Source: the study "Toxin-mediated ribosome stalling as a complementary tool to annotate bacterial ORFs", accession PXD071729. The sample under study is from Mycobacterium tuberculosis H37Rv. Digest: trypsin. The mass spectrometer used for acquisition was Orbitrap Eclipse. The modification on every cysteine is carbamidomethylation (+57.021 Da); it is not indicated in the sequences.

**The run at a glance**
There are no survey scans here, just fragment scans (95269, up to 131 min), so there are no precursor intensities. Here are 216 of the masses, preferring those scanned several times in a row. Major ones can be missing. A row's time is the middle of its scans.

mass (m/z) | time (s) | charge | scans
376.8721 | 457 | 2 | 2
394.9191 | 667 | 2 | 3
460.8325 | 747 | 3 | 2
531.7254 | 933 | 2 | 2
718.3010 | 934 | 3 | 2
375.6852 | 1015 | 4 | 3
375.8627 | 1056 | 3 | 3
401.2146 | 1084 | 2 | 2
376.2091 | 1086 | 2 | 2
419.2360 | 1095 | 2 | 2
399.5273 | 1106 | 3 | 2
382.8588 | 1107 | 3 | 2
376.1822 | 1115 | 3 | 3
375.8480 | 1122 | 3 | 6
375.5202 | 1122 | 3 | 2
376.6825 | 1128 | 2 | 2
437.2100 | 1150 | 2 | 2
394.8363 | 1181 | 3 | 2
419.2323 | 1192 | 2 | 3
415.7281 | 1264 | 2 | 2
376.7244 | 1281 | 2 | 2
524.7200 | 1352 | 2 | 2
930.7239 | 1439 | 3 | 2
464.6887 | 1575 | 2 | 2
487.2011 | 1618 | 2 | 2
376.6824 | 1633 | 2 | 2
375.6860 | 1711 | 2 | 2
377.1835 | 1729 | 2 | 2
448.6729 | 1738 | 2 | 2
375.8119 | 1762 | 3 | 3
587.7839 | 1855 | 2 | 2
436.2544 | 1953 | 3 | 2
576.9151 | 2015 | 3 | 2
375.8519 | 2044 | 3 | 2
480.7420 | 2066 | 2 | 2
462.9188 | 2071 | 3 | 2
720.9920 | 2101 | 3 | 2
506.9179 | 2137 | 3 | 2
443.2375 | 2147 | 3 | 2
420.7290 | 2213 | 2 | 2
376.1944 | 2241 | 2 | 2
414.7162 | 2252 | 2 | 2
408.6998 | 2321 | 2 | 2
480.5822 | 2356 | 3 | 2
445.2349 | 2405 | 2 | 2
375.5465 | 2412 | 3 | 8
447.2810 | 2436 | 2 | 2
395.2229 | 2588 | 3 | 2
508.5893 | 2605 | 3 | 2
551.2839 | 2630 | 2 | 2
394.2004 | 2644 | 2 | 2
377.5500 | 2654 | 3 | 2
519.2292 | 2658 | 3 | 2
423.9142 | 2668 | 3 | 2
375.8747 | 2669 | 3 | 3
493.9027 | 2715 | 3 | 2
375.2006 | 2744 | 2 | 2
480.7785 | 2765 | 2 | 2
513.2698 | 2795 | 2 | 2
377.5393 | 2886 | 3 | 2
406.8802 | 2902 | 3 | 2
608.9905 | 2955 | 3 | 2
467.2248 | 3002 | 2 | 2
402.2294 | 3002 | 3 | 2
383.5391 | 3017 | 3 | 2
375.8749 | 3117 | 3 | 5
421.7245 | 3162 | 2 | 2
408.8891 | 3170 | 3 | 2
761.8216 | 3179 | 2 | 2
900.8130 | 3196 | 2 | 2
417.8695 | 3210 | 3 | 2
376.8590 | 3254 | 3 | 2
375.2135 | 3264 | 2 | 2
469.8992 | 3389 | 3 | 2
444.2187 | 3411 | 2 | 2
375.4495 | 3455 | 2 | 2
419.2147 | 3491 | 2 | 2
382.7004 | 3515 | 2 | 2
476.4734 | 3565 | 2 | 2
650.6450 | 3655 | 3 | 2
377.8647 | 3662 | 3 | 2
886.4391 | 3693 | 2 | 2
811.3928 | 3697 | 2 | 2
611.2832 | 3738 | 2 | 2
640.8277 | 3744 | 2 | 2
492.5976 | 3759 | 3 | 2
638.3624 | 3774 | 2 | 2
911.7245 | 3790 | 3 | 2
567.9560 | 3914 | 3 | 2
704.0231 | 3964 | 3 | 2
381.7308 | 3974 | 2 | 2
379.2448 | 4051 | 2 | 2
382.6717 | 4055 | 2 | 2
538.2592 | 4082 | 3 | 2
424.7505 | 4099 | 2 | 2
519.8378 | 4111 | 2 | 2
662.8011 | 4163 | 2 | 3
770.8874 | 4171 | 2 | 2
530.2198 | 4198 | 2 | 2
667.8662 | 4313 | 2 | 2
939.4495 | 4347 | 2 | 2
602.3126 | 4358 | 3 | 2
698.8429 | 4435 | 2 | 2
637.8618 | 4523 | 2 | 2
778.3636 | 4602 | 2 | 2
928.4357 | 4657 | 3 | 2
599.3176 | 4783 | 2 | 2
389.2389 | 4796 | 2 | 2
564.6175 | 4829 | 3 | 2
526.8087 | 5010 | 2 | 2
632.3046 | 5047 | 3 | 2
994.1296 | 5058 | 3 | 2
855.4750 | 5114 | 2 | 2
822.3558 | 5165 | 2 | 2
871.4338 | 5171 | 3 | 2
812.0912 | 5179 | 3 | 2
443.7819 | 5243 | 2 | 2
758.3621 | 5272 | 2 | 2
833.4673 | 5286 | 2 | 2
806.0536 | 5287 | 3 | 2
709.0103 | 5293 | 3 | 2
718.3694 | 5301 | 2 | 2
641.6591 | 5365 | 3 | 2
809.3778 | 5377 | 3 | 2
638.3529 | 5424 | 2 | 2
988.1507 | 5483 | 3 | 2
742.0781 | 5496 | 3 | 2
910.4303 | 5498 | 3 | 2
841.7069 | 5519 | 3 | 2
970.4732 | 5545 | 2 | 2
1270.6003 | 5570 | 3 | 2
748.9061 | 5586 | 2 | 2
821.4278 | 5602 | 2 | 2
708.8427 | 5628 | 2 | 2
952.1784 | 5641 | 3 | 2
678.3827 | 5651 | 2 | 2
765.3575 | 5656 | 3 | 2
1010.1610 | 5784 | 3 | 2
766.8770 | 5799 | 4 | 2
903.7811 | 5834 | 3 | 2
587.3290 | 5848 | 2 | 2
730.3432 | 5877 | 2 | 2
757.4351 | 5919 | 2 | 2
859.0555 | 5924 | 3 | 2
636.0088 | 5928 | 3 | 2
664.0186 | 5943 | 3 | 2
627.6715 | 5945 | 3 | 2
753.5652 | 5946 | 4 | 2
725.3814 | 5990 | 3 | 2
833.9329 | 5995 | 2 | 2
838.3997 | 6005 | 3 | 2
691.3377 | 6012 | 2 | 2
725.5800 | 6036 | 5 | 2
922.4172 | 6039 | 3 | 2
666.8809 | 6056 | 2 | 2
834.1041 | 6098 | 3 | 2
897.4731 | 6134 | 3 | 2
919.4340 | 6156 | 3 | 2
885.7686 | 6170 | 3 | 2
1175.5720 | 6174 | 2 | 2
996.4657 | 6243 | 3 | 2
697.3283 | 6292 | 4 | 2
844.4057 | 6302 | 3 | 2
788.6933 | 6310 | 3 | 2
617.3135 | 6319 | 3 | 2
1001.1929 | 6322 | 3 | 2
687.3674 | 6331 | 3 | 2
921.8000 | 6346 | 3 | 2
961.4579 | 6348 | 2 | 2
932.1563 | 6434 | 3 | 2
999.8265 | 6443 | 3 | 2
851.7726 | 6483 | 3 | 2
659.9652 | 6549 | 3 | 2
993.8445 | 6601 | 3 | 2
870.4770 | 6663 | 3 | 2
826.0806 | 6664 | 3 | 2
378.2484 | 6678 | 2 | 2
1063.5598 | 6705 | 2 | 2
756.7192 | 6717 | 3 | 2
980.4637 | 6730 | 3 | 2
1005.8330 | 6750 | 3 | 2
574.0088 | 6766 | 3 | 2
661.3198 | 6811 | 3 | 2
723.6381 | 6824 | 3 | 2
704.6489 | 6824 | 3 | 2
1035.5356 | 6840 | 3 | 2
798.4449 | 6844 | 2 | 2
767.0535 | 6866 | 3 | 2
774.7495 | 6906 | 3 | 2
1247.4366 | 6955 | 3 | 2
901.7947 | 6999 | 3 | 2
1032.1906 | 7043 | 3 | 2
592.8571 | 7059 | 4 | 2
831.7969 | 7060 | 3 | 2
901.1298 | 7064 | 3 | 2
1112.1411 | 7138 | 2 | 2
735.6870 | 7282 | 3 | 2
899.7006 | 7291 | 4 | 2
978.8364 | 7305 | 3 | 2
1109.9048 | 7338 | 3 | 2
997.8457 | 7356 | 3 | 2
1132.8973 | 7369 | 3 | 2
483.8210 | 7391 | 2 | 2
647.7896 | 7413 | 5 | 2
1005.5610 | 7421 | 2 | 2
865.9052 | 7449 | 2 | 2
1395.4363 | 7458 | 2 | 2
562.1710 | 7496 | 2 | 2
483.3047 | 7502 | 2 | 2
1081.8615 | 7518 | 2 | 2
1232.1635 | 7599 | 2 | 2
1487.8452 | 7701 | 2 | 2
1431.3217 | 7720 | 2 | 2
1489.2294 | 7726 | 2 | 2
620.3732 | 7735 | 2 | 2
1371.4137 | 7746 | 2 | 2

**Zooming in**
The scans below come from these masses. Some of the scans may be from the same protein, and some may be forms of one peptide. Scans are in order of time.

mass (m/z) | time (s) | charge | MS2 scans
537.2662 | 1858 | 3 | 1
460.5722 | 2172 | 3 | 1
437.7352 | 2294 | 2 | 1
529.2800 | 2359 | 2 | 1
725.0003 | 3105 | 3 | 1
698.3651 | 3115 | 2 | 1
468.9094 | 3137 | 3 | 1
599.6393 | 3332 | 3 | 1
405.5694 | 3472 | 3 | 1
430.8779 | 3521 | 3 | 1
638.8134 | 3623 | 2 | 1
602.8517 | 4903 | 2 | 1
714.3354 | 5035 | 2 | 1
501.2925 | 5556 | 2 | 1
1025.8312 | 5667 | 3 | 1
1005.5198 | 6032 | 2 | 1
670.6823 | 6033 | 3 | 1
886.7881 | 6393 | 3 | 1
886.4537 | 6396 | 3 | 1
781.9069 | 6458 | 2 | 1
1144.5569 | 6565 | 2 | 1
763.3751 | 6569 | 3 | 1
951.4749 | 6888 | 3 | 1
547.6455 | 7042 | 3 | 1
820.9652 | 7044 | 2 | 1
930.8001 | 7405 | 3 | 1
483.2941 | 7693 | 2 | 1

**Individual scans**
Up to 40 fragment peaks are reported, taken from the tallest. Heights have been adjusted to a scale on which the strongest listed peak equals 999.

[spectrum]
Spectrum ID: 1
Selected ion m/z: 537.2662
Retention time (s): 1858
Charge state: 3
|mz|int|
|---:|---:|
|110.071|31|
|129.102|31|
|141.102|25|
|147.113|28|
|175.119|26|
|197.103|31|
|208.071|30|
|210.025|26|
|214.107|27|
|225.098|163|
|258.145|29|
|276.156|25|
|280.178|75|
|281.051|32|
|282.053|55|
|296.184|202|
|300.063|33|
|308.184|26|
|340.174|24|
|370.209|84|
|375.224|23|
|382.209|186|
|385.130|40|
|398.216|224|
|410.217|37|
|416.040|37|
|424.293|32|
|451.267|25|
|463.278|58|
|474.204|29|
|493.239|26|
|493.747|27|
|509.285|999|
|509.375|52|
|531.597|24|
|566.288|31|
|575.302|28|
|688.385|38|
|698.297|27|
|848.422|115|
Putative peptide: QAAAHHQQTADYLR, 60%
Labelled peaks: 848.422 y7-H2O; 110.071 imm. H; 566.288 y4; 175.119 y1; 451.267 y3; 531.597 parent-NH3(3+)
Further peaks fit a co-eluting peptide: SHCIAEVEK/2 at m/z 536.76, with 147.113 y1; 225.098 b2; 276.156 y2; 375.224 y3; 385.130 b3; 575.302 y5; 688.385 y6; 698.297 b6

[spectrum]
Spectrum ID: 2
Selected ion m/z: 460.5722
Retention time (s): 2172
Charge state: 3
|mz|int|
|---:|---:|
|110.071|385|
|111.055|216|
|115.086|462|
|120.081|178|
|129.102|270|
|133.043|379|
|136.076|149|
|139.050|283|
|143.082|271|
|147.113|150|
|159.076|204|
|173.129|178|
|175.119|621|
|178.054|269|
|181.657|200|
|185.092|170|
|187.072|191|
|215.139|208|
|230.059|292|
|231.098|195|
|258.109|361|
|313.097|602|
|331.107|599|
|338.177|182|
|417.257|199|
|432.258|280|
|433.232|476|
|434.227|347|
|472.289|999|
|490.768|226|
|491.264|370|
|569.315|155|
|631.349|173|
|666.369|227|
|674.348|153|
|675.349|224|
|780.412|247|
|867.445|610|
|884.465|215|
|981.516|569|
Putative peptide: AAADALSNGHPVTR, 99%
Labelled peaks: 472.289 y4; 175.119 y1; 867.445 y8; 115.086 a2; 110.071 imm. H; 258.109 AAD internal; 434.227 y8(2+); 143.082 b2; 780.412 y7; 666.369 y6; 490.768 y9(2+)

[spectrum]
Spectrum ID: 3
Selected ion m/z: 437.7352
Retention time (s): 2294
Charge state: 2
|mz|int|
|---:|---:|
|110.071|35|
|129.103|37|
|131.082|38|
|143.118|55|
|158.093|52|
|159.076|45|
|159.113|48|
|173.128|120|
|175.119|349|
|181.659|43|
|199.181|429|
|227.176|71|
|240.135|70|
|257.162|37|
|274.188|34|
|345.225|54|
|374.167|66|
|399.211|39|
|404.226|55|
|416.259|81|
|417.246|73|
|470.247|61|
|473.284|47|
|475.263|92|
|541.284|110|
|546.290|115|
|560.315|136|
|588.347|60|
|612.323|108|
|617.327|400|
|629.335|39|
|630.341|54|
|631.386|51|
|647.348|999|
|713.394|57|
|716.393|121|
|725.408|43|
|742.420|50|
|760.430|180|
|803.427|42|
Putative peptide: ASVAEIER, 99%
Labelled peaks: 617.327 y5; 175.119 y1; 716.393 y6; 546.290 y4; 417.246 y3; 240.135 b3-H2O; 158.093 y1-NH3; 159.076 b2; 803.427 y7; 131.082 a2
Further peaks fit a co-eluting peptide: LLSSQAVR/2 at m/z 437.26, with 227.176 b2; 274.188 y2; 345.225 y3; 473.284 y4; 560.315 y5; 647.348 y6; 760.430 y7

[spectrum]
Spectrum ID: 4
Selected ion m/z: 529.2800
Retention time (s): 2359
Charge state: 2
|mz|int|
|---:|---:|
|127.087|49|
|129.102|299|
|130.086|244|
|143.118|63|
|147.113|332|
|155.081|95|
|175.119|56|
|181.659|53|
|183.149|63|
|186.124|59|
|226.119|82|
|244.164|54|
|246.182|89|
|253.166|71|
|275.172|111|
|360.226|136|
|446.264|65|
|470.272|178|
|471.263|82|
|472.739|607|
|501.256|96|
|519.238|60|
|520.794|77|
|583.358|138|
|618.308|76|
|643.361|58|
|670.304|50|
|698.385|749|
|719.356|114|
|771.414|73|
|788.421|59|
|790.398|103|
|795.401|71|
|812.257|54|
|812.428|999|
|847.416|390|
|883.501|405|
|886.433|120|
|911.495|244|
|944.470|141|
Putative peptide: IPGATVEDAGK, 99%
Labelled peaks: 472.739 y10(2+); 847.416 y9; 147.113 y1; 129.102 y1-H2O; 130.086 y1-NH3; 944.470 y10; 719.356 y7; 275.172 y3; 790.398 y8; 226.119 PGA internal; 618.308 y6; 183.149 a2; 519.238 y5; 186.124 y2-H2O

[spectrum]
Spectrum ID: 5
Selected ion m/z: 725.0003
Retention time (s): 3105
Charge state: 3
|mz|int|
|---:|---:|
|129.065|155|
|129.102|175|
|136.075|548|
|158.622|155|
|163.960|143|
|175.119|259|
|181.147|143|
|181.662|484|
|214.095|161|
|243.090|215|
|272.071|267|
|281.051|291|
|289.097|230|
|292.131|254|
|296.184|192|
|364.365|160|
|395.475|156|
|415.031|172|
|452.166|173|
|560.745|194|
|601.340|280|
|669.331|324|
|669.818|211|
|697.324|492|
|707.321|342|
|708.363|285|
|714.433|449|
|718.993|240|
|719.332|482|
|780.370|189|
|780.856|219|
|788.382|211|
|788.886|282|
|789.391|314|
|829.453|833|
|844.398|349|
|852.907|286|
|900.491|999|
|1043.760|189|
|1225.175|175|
Putative peptide: QCYQQQADNHADIAQNLR, 90%
Labelled peaks: 900.491 y8; 829.453 y7; 136.075 imm. Y; 719.332 parent-NH3(3+); 714.433 y6; 669.331 y12(2+); 789.391 y14-NH3(2+) isotope; 852.907 y15-NH3(2+); 788.886 y14-NH3(2+); 601.340 y5; 272.071 b2-NH3; 175.119 y1; 292.131 YQ internal; 718.993 parent-H2O(3+); 289.097 b2; 788.382 y14-H2O(2+); 452.166 b3

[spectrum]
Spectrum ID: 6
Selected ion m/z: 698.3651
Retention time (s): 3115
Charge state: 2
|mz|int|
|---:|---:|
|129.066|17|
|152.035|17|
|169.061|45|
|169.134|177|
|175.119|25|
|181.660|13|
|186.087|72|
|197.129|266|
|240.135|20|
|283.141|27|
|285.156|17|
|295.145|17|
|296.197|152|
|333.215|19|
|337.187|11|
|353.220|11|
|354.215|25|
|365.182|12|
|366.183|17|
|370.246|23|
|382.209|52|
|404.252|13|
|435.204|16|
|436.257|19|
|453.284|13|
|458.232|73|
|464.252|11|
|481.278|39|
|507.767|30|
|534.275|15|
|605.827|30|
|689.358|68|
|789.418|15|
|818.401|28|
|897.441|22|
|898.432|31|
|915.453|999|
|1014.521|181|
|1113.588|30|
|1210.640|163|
Putative peptide: GQPVVPEGSAGIER, 99%
Labelled peaks: 915.453 y9; 197.129 PV internal; 1014.521 y10; 169.134 PV-CO internal; 1210.640 y12; 296.197 PVV internal; 458.232 y9(2+); 186.087 b2; 689.358 y7; 382.209 b4; 169.061 b2-NH3; 481.278 b5; 898.432 y9-NH3; 1113.588 y11; 507.767 y10(2+); 605.827 y12(2+); 818.401 y8; 283.141 b3; 175.119 y1; 354.215 a4; 897.441 y9-H2O; 129.066 AG internal; 453.284 a5; 365.182 b4-NH3; 464.252 b5-NH3

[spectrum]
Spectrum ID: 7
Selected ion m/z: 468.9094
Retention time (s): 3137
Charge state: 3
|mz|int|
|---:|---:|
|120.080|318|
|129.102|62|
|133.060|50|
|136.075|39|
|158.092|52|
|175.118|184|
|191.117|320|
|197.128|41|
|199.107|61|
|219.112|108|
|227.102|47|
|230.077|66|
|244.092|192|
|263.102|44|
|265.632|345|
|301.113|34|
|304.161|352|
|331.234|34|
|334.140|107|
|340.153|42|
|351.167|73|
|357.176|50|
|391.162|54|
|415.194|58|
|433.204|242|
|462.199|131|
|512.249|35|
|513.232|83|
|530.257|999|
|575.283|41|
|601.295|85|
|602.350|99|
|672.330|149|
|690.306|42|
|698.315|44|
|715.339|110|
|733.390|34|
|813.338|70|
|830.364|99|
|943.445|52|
Putative peptide: KAGAASADMAAELAK, 60%
Labelled peaks: 530.257 y11-H2O(2+); 191.117 b5-H2O(2+); 120.080 b3-H2O(2+); 672.330 b8; 602.350 y6; 129.102 y1-H2O; 331.234 y3; 733.390 y7
Further peaks fit a co-eluting peptide: AFDQIDNAPEER/3 at m/z 468.88, with 175.118 y1; 219.112 b2; 304.161 y2; 334.140 b3; 433.204 y3; 462.199 b4; 575.283 b5; 601.295 y5; 690.306 b6; 715.339 y6; 830.364 y7; 943.445 y8

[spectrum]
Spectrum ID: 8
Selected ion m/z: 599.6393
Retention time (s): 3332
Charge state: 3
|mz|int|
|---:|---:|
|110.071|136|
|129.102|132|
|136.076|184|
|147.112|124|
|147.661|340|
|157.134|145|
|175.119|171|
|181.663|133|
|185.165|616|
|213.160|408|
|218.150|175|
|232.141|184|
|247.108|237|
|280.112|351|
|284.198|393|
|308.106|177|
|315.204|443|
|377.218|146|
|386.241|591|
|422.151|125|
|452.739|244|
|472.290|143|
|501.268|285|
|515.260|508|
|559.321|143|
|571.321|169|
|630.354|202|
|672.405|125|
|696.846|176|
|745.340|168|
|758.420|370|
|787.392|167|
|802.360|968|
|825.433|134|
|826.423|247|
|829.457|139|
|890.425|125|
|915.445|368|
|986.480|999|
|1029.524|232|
Putative peptide: QYLGAPHGELTQDPAAK selected as M+1, 70%
Labelled peaks: 386.241 y4; 515.260 y10(2+); 501.268 y5; 826.423 y8-NH3; 1029.524 y10; 136.076 imm. Y; 218.150 y2; 377.218 a3; 110.071 imm. H; 129.102 y1-H2O; 147.112 y1

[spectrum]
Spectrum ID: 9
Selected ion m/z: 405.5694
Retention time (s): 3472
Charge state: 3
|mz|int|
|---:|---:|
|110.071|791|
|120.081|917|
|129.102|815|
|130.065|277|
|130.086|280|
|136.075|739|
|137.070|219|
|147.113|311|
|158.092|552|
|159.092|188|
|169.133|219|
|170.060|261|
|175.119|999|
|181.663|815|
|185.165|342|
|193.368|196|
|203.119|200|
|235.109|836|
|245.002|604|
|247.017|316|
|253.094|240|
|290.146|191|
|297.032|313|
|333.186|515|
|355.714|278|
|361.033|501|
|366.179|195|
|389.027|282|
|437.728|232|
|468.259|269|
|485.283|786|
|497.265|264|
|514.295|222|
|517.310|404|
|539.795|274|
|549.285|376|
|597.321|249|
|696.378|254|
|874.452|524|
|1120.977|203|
Putative peptide: LVKPEMLASAR, 80%
Labelled peaks: 175.119 y1; 485.283 b9(2+); 158.092 y1-NH3; 874.452 y8; 333.186 y3; 517.310 y5; 185.165 a2; 437.728 y8(2+)

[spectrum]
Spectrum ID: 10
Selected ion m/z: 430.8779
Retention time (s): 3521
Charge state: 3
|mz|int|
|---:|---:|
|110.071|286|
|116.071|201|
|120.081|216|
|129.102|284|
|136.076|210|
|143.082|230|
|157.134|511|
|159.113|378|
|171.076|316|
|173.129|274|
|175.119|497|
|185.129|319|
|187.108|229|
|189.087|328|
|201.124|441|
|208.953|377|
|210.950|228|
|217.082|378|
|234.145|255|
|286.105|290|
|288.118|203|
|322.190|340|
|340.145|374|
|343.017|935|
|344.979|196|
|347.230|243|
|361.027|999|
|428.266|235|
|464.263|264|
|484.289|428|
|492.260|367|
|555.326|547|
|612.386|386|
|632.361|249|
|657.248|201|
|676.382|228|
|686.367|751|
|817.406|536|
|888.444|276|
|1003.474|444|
Putative peptide: VSTDAMMAHLSK, 99%
Labelled peaks: 686.367 y6; 555.326 y5; 817.406 y7; 1003.474 y9; 484.289 y4; 159.113 a2; 340.145 MAH internal; 322.190 AHL internal; 110.071 imm. H; 129.102 y1-H2O; 888.444 y8; 234.145 y2; 347.230 y3; 187.108 b2; 288.118 TDA internal

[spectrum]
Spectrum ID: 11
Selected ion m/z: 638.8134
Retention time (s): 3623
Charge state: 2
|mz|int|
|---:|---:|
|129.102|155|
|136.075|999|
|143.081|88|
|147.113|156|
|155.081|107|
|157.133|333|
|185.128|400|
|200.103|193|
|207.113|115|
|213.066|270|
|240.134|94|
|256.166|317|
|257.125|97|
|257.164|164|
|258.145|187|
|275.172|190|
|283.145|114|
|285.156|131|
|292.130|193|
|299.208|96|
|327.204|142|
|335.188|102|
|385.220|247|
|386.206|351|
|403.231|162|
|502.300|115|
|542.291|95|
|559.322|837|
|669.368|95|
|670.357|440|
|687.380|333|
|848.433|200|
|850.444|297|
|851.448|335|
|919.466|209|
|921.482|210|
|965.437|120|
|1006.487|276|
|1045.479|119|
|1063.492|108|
Putative peptide: AGAASADMAAELAK, 90%
Labelled peaks: 1006.487 y10; 200.103 b3; 147.113 y1; 129.102 y1-H2O

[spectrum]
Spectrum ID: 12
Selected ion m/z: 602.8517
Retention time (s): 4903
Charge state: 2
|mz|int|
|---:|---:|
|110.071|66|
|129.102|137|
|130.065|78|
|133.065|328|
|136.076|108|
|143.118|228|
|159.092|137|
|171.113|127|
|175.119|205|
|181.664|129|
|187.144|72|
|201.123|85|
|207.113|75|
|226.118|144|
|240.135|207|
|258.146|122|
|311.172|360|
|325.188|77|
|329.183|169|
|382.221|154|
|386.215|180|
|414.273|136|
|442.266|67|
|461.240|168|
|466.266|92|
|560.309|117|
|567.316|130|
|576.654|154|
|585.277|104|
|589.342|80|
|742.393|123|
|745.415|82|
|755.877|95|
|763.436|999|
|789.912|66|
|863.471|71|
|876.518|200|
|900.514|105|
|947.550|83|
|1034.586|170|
Putative peptide: GLSALPVTYVGK, 99%
Labelled peaks: 763.436 y7; 311.172 b4-H2O; 143.118 a2; 240.135 b3-H2O; 876.518 y8; 1034.586 y10; 329.183 b4; 461.240 PVTY internal; 382.221 y7(2+); 129.102 y1-H2O; 414.273 a5; 567.316 y5; 171.113 b2; 258.146 b3; 560.309 PVTYV internal; 136.076 imm. Y; 466.266 y4; 201.123 LS internal; 947.550 y9; 745.415 y7-H2O; 442.266 b5

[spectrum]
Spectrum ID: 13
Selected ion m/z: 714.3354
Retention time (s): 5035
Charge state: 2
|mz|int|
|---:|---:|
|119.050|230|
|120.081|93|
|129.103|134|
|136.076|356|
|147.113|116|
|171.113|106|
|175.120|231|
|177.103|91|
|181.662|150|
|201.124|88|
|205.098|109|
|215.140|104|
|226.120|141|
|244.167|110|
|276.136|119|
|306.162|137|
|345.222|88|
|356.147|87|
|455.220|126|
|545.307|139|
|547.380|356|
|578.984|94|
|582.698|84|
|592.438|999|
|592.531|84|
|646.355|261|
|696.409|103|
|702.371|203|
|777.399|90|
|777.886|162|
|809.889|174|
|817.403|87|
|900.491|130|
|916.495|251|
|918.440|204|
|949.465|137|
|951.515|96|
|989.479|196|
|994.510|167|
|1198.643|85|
Putative peptide: GFAYATDAPLDMR, 99%
Labelled peaks: 136.076 imm. Y; 175.120 y1; 918.440 y8; 702.371 y6; 989.479 y9; 306.162 y2; 276.136 b3; 205.098 b2; 120.081 imm. F; 177.103 a2; 817.403 y7

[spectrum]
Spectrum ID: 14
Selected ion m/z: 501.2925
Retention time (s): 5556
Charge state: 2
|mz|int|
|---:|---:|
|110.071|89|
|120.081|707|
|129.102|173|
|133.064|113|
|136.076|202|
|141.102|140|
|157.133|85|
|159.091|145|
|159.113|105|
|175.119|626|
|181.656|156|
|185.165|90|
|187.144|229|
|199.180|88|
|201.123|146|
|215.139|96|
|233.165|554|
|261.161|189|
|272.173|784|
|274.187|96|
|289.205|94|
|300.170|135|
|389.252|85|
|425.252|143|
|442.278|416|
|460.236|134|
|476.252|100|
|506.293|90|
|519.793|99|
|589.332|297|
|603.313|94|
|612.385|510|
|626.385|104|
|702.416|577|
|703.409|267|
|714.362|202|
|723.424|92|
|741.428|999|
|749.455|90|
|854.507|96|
Putative peptide: FLEGLPGLR, 99%
Labelled peaks: 741.428 y7; 120.081 imm. F; 175.119 y1; 233.165 a2; 612.385 y6; 442.278 y4; 261.161 b2; 425.252 y4-NH3; 854.507 y8; 723.424 y7-H2O

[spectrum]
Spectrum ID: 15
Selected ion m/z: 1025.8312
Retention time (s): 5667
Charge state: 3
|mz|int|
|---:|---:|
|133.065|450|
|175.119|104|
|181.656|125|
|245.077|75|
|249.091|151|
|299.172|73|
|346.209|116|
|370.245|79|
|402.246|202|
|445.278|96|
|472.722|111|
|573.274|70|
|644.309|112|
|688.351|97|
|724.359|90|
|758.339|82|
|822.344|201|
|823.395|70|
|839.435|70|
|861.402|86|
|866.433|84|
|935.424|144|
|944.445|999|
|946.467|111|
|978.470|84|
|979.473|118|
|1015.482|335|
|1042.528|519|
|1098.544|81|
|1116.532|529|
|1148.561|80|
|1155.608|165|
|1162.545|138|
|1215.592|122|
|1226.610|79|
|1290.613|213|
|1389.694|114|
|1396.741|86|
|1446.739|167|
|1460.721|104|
Putative peptide: AGLGVAMGNAHPDALAVADEVTAPNSEDGVAR, 90%
Labelled peaks: 944.445 y9; 1116.532 y11; 1015.482 y10; 402.246 y4; 1446.739 b16; 1215.592 y12; 979.473 b11; 472.722 y9(2+); 175.119 y1; 688.351 b15(2+); 866.433 b19(2+); 245.077 DE internal; 299.172 b4

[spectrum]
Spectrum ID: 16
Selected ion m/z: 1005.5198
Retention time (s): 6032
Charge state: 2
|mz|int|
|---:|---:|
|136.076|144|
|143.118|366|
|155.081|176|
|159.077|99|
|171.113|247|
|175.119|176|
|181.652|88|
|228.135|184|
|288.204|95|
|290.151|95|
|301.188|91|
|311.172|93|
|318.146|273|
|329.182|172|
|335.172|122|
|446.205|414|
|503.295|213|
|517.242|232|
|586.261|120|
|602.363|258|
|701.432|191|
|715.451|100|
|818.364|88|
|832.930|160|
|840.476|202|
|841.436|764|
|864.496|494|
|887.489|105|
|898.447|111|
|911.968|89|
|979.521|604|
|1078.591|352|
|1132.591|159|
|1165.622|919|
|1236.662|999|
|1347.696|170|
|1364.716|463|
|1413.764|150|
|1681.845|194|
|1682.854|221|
Putative peptide: AVGTPGYQASVDYVVNTLR, 99%
Labelled peaks: 1236.662 y11; 1165.622 y10; 841.436 y15(2+); 979.521 y8; 864.496 y7; 1364.716 y12; 446.205 PGYQ internal; 143.118 a2; 1078.591 y9; 318.146 PGY internal; 602.363 y5; 171.113 b2; 517.242 PGYQA internal; 1682.854 y15 isotope; 503.295 y4; 1681.845 y15; 701.432 y6; 228.135 b3; 155.081 PG internal; 175.119 y1; 329.182 b4; 1347.696 y12-NH3; 136.076 imm. Y; 159.077 GT internal; 288.204 y2; 311.172 b4-H2O; 301.188 a4

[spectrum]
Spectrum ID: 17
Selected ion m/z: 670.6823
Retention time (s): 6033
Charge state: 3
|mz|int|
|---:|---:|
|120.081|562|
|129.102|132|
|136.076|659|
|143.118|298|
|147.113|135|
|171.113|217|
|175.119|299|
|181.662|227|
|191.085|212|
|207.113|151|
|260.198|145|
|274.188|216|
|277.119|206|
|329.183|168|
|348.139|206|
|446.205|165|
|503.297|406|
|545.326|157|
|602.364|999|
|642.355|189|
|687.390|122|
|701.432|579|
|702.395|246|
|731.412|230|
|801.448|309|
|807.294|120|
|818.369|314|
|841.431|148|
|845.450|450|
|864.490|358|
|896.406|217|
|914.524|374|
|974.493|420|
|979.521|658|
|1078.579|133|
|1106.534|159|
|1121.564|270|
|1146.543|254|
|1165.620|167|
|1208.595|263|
Same neutral mass as scan 16, in a different charge state and at about the same time. Shared peaks include that scan's y4, y5, y6, y7, y8, y9, y10 and y15(2+).
Putative peptide: AVGTPGYQASVDYVVNTLR, 99%
Labelled peaks: 602.364 y5; 136.076 imm. Y; 979.521 y8; 701.432 y6; 503.297 y4; 864.490 y7; 175.119 y1; 143.118 a2; 1146.543 b12; 171.113 b2; 329.183 b4; 1165.620 y10; 446.205 PGYQ internal; 841.431 y15(2+); 1078.579 y9
Further peaks fit a co-eluting peptide: MSFENWDAVLK/2 at m/z 670.32, with 147.113 y1; 260.198 y2; 545.326 y5; 731.412 y6; 845.450 y7; 974.493 y8; 1121.564 y9; 1208.595 y10

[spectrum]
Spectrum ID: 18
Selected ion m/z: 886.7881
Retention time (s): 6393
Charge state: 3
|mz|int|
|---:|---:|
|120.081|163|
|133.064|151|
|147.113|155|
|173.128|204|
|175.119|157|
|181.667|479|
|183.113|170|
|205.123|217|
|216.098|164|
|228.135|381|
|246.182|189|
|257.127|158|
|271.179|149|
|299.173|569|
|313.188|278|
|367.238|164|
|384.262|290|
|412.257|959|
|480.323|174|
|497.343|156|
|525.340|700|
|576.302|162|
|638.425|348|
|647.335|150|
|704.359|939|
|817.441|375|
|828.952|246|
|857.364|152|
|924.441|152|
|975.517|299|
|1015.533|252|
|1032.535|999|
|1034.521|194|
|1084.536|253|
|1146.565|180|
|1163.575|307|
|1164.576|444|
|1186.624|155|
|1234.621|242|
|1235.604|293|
Putative peptide: GAVALIIADNIDEQAMGGTLGANTDVK selected as M+1, 99%
Labelled peaks: 1032.535 y11; 412.257 b5; 704.359 y7; 525.340 b6; 299.173 b4; 1164.576 y12 isotope; 228.135 b3; 817.441 y8; 638.425 b7; 1163.575 y12; 975.517 y10; 384.262 a5; 1234.621 y13; 246.182 y2; 216.098 NT internal; 576.302 y5; 497.343 a6; 147.113 y1; 647.335 y6; 271.179 a4

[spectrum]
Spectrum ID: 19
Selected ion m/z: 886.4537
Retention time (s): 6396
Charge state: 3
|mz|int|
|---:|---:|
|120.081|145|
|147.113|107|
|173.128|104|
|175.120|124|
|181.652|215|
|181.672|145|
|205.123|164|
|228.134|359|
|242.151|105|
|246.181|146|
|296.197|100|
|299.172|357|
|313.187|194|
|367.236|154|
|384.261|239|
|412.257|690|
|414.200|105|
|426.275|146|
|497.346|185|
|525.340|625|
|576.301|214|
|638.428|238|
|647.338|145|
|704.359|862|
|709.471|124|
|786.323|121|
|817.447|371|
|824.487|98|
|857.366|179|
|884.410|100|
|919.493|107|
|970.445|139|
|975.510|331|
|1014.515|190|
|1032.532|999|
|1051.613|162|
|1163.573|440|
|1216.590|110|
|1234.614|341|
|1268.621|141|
Putative peptide: GAVALIIADNIDEQAMGGTLGANTDVK, 99%
Labelled peaks: 1032.532 y11; 704.359 y7; 412.257 b5; 525.340 b6; 1163.573 y12; 817.447 y8; 228.134 b3; 299.172 b4; 1234.614 y13; 975.510 y10; 384.261 a5; 638.428 b7; 576.301 y5; 1014.515 y11-H2O; 497.346 a6; 1051.613 b11; 246.181 y2; 647.338 y6; 709.471 b8; 1216.590 y13-H2O; 147.113 y1; 242.151 AVA internal; 414.200 IADN internal; 824.487 b9

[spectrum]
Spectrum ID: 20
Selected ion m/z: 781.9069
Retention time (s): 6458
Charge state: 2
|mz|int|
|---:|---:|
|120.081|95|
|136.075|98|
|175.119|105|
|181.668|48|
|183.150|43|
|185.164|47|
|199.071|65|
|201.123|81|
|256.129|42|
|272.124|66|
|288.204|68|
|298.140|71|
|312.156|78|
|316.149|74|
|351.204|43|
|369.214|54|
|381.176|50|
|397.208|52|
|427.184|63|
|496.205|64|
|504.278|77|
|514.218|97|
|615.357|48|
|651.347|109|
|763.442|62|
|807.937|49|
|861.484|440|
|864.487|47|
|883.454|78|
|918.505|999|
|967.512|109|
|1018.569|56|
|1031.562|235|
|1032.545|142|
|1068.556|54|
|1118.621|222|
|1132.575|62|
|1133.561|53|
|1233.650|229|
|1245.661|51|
Putative peptide: ESLDSLGPIFSELR, 99%
Labelled peaks: 918.505 y8; 861.484 y7; 1233.650 y11; 1118.621 y10; 651.347 y5; 175.119 y1; 514.218 b5-H2O; 120.081 imm. F; 201.123 SL internal; 312.156 b3-H2O; 504.278 y4; 316.149 SLD internal; 298.140 SLD-H2O internal; 288.204 y2; 199.071 b2-H2O; 427.184 b4-H2O

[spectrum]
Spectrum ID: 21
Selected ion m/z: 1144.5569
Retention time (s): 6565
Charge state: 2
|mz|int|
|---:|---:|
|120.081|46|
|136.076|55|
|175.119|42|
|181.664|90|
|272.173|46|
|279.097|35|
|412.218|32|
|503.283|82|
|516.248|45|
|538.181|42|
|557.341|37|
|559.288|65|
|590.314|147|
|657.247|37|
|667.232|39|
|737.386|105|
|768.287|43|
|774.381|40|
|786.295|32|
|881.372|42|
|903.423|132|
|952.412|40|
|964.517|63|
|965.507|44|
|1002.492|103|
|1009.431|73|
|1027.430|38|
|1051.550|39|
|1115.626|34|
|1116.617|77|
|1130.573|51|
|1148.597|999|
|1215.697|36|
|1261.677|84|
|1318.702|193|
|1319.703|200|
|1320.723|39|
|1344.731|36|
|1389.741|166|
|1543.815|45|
Putative peptide: SDYDGFTLAGIPSGGLFSGAEVK, 99%
Labelled peaks: 1148.597 y12; 1319.703 y14 isotope; 1318.702 y14; 1389.741 y15; 590.314 y6; 737.386 y7; 1261.677 y13; 503.283 y5; 1009.431 b10-H2O; 559.288 PSGGLF internal; 964.517 y10; 136.076 imm. Y; 1130.573 y12-H2O; 120.081 imm. F; 768.287 b7-H2O; 881.372 b8-H2O; 538.181 b5; 952.412 b9-H2O; 1051.550 y11; 667.232 b6-H2O; 1027.430 b10; 279.097 DY internal; 786.295 b7; 412.218 PSGGL internal

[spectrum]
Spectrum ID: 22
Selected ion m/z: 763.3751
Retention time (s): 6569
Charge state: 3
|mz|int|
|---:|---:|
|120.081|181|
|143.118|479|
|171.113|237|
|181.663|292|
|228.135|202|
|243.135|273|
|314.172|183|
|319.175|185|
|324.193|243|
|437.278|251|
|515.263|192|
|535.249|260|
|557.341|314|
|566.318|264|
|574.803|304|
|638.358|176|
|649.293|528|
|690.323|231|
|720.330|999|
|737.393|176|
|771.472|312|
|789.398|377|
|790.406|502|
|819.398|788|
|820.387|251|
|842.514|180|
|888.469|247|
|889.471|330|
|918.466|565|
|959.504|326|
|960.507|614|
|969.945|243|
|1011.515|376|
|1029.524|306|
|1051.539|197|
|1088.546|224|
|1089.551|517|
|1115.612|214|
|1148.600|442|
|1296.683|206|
The same neutral mass as scan 21, in a different charge state and at about the same time. Recurring here: scan 21's y7, y11 and y12.
Putative peptide: SDYDGFTLAGIPSGGLFSGAEVK, 60%
Labelled peaks: 1148.600 y12; 889.471 y9-H2O; 574.803 y12(2+); 243.135 y5-H2O(2+); 1051.539 y11; 120.081 imm. F; 737.393 y7

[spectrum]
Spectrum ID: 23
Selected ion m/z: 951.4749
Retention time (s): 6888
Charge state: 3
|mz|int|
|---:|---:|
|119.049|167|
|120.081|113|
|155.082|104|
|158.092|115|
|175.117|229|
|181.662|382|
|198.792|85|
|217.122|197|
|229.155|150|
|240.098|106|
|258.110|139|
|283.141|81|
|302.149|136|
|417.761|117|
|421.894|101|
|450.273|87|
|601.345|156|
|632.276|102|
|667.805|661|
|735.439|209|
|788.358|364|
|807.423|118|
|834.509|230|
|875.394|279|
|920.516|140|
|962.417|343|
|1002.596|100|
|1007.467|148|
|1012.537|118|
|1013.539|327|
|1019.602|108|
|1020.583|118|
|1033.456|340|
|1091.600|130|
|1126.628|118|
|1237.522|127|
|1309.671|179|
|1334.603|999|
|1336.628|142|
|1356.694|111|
Putative peptide: NAPPAALTALVEQLEPGFASSPQSGEDR, 90%
Labelled peaks: 1334.603 y13; 667.805 y13(2+); 788.358 y7; 962.417 y9; 1033.456 y10; 875.394 y8; 175.117 y1; 920.516 b10; 258.110 EQ internal; 302.149 PGF internal; 1237.522 y12; 807.423 b9; 158.092 a2; 120.081 imm. F; 1019.602 b11; 240.098 EQ-H2O internal; 155.082 PG internal; 450.273 PPAAL internal; 283.141 b3

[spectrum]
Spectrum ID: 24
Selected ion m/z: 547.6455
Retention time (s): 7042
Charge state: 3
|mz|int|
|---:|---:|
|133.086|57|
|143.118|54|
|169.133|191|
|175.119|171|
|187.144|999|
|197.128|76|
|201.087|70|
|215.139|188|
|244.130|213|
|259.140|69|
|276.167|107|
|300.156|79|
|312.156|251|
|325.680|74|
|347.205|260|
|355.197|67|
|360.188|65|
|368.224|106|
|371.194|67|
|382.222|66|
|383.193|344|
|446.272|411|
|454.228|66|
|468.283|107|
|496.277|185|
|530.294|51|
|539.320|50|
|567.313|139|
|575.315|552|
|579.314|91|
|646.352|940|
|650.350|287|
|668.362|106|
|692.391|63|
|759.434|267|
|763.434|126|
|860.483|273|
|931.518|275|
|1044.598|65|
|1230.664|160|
Putative peptide: TLPVDALATLAEVATR, 99%
Labelled peaks: 187.144 a2; 646.352 y6; 575.315 y5; 446.272 y4; 383.193 PVDA internal; 931.518 y9; 860.483 y8; 759.434 y7; 347.205 y3; 312.156 PVD internal; 215.139 b2; 496.277 PVDAL internal; 175.119 y1; 1230.664 y12; 567.313 PVDALA internal; 763.434 b8-H2O; 276.167 y2; 579.314 b6-H2O; 300.156 DAL internal; 197.128 b2-H2O; 201.087 AE internal; 259.140 y2-NH3; 371.194 DALA internal; 1044.598 y10; 692.391 b7-H2O

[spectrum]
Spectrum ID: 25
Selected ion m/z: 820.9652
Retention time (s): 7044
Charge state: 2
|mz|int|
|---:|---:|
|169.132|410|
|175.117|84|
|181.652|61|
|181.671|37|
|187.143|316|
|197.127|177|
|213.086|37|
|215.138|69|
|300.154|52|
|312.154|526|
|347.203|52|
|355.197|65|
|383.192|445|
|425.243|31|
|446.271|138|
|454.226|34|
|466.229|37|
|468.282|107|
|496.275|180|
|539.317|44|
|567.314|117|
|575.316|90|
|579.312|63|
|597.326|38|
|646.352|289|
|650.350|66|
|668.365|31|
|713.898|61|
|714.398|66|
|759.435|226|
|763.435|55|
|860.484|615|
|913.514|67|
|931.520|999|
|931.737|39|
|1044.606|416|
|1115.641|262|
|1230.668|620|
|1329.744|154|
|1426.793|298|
The same neutral mass as scan 24, at another charge and at about the same time. Shared peaks include that scan's y4, y5, y6, y7, y8, y9, y10 and y12.
Putative peptide: TLPVDALATLAEVATR, 99%
Labelled peaks: 931.520 y9; 1230.668 y12; 860.484 y8; 312.154 PVD internal; 383.192 PVDA internal; 1044.606 y10; 187.143 a2; 1426.793 y14; 646.352 y6; 1115.641 y11; 759.435 y7; 496.275 PVDAL internal; 197.127 b2-H2O; 1329.744 y13; 446.271 y4; 567.314 PVDALA internal; 575.316 y5; 175.117 y1; 215.138 b2; 913.514 y9-H2O; 714.398 y14(2+) isotope; 579.312 b6-H2O; 713.898 y14(2+); 763.435 b8-H2O; 300.154 DAL internal; 347.203 y3; 597.326 b6

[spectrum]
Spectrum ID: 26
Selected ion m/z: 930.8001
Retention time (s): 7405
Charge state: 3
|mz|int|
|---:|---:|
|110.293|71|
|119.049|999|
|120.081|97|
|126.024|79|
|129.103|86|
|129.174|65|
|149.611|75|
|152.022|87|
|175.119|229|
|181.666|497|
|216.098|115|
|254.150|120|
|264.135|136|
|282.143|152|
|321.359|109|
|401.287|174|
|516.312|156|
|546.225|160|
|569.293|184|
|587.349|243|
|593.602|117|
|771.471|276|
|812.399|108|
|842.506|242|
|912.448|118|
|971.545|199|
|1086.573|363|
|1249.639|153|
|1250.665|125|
Putative peptide: MDPTTPLTAADIVNTYDEAALADILR, 90%
Labelled peaks: 1086.573 y10; 771.471 y7; 587.349 y5; 842.506 y8; 175.119 y1; 971.545 y9; 569.293 PLTAAD internal; 401.287 y3; 546.225 b5; 516.312 y4; 1249.639 y11

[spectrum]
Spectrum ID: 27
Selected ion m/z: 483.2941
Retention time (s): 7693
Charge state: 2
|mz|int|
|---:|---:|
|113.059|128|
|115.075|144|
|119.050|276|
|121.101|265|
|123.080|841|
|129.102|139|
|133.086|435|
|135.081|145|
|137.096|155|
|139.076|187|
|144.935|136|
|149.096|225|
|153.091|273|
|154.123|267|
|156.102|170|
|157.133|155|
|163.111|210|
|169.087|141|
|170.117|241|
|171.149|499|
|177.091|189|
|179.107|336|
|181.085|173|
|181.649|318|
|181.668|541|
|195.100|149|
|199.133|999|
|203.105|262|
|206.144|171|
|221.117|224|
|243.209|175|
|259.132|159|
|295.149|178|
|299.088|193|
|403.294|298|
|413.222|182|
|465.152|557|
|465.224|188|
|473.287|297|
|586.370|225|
Putative peptide: unassigned

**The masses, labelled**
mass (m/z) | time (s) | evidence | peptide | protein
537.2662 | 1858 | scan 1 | QAAAHHQQTADYLR (uncertain) | Rv0027, if the peptide is right
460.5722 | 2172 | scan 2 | AAADALSNGHPVTR | plsB
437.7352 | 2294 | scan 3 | ASVAEIER | rsmH
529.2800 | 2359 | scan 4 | IPGATVEDAGK | plsB
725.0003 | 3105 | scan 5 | QCYQQQADNHADIAQNLR | Rv0027
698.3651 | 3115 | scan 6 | GQPVVPEGSAGIER | lpqL
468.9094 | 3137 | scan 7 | KAGAASADMAAELAK (uncertain) | Conserved protein (O07810), if the peptide is right
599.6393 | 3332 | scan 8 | QYLGAPHGELTQDPAAK selected as M+1 (uncertain) | plsB, if the peptide is right
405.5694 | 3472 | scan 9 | LVKPEMLASAR (uncertain) | plsB, if the peptide is right
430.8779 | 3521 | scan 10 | VSTDAMMAHLSK | lpqL
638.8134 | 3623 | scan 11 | AGAASADMAAELAK | Conserved protein (O07810)
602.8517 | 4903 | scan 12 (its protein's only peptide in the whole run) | GLSALPVTYVGK | pgsA2 (rests on one peptide)
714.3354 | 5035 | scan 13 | GFAYATDAPLDMR | rsmH
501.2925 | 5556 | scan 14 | FLEGLPGLR | rsmH
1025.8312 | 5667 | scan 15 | AGLGVAMGNAHPDALAVADEVTAPNSEDGVAR | Conserved protein (O07810)
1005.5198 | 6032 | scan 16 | AVGTPGYQASVDYVVNTLR | lpqL
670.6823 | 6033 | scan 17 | AVGTPGYQASVDYVVNTLR | lpqL
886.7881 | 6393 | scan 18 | GAVALIIADNIDEQAMGGTLGANTDVK selected as M+1 | lpqL
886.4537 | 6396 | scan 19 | GAVALIIADNIDEQAMGGTLGANTDVK | lpqL
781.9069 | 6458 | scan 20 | ESLDSLGPIFSELR | Rv0027
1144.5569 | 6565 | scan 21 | SDYDGFTLAGIPSGGLFSGAEVK | lpqL
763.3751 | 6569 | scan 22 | SDYDGFTLAGIPSGGLFSGAEVK (uncertain) | lpqL, if the peptide is right
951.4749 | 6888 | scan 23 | NAPPAALTALVEQLEPGFASSPQSGEDR | plsB
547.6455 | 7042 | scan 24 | TLPVDALATLAEVATR | Conserved protein (O07810)
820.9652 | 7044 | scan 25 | TLPVDALATLAEVATR | Conserved protein (O07810)
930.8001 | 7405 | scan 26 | MDPTTPLTAADIVNTYDEAALADILR | rsmH
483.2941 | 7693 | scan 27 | no label | -

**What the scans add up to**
- Scans 2, 4 and 23: 3 peptides of Glycerol-3-phosphate acyltransferase (plsB, P9WI61). These scans cover residues 57-84, 209-219 and 542-555 of its 789 residues. Scans 8 and 9 may belong here too.
- Scans 3, 13, 14 and 26: 4 peptides of Ribosomal RNA small subunit methyltransferase H (rsmH, P9WJP1). These scans cover residues 107-115, 185-223 and 358-365 of its 396 residues.
- Scans 5 and 20: 2 peptides of Uncharacterized protein Rv0027 (Rv0027, P9WM99). These scans cover residues 38-51 and 63-80 of its 105 residues. Scan 1 may belong here too.
- Scans 6, 10, 16, 17, 18, 19 and 21: 5 peptides of Probable lipoprotein aminopeptidase LpqL (lpqL, P96264). These scans cover residues 52-63, 76-94, 190-216, 369-382 and 404-426 of its 500 residues. Scan 22 may belong here too.
- Scans 11, 15, 24 and 25: 3 peptides of Conserved protein (Rv3813c, O07810). These scans cover residues 87-102, 162-175 and 235-266 of its 273 residues. Scan 7 may belong here too.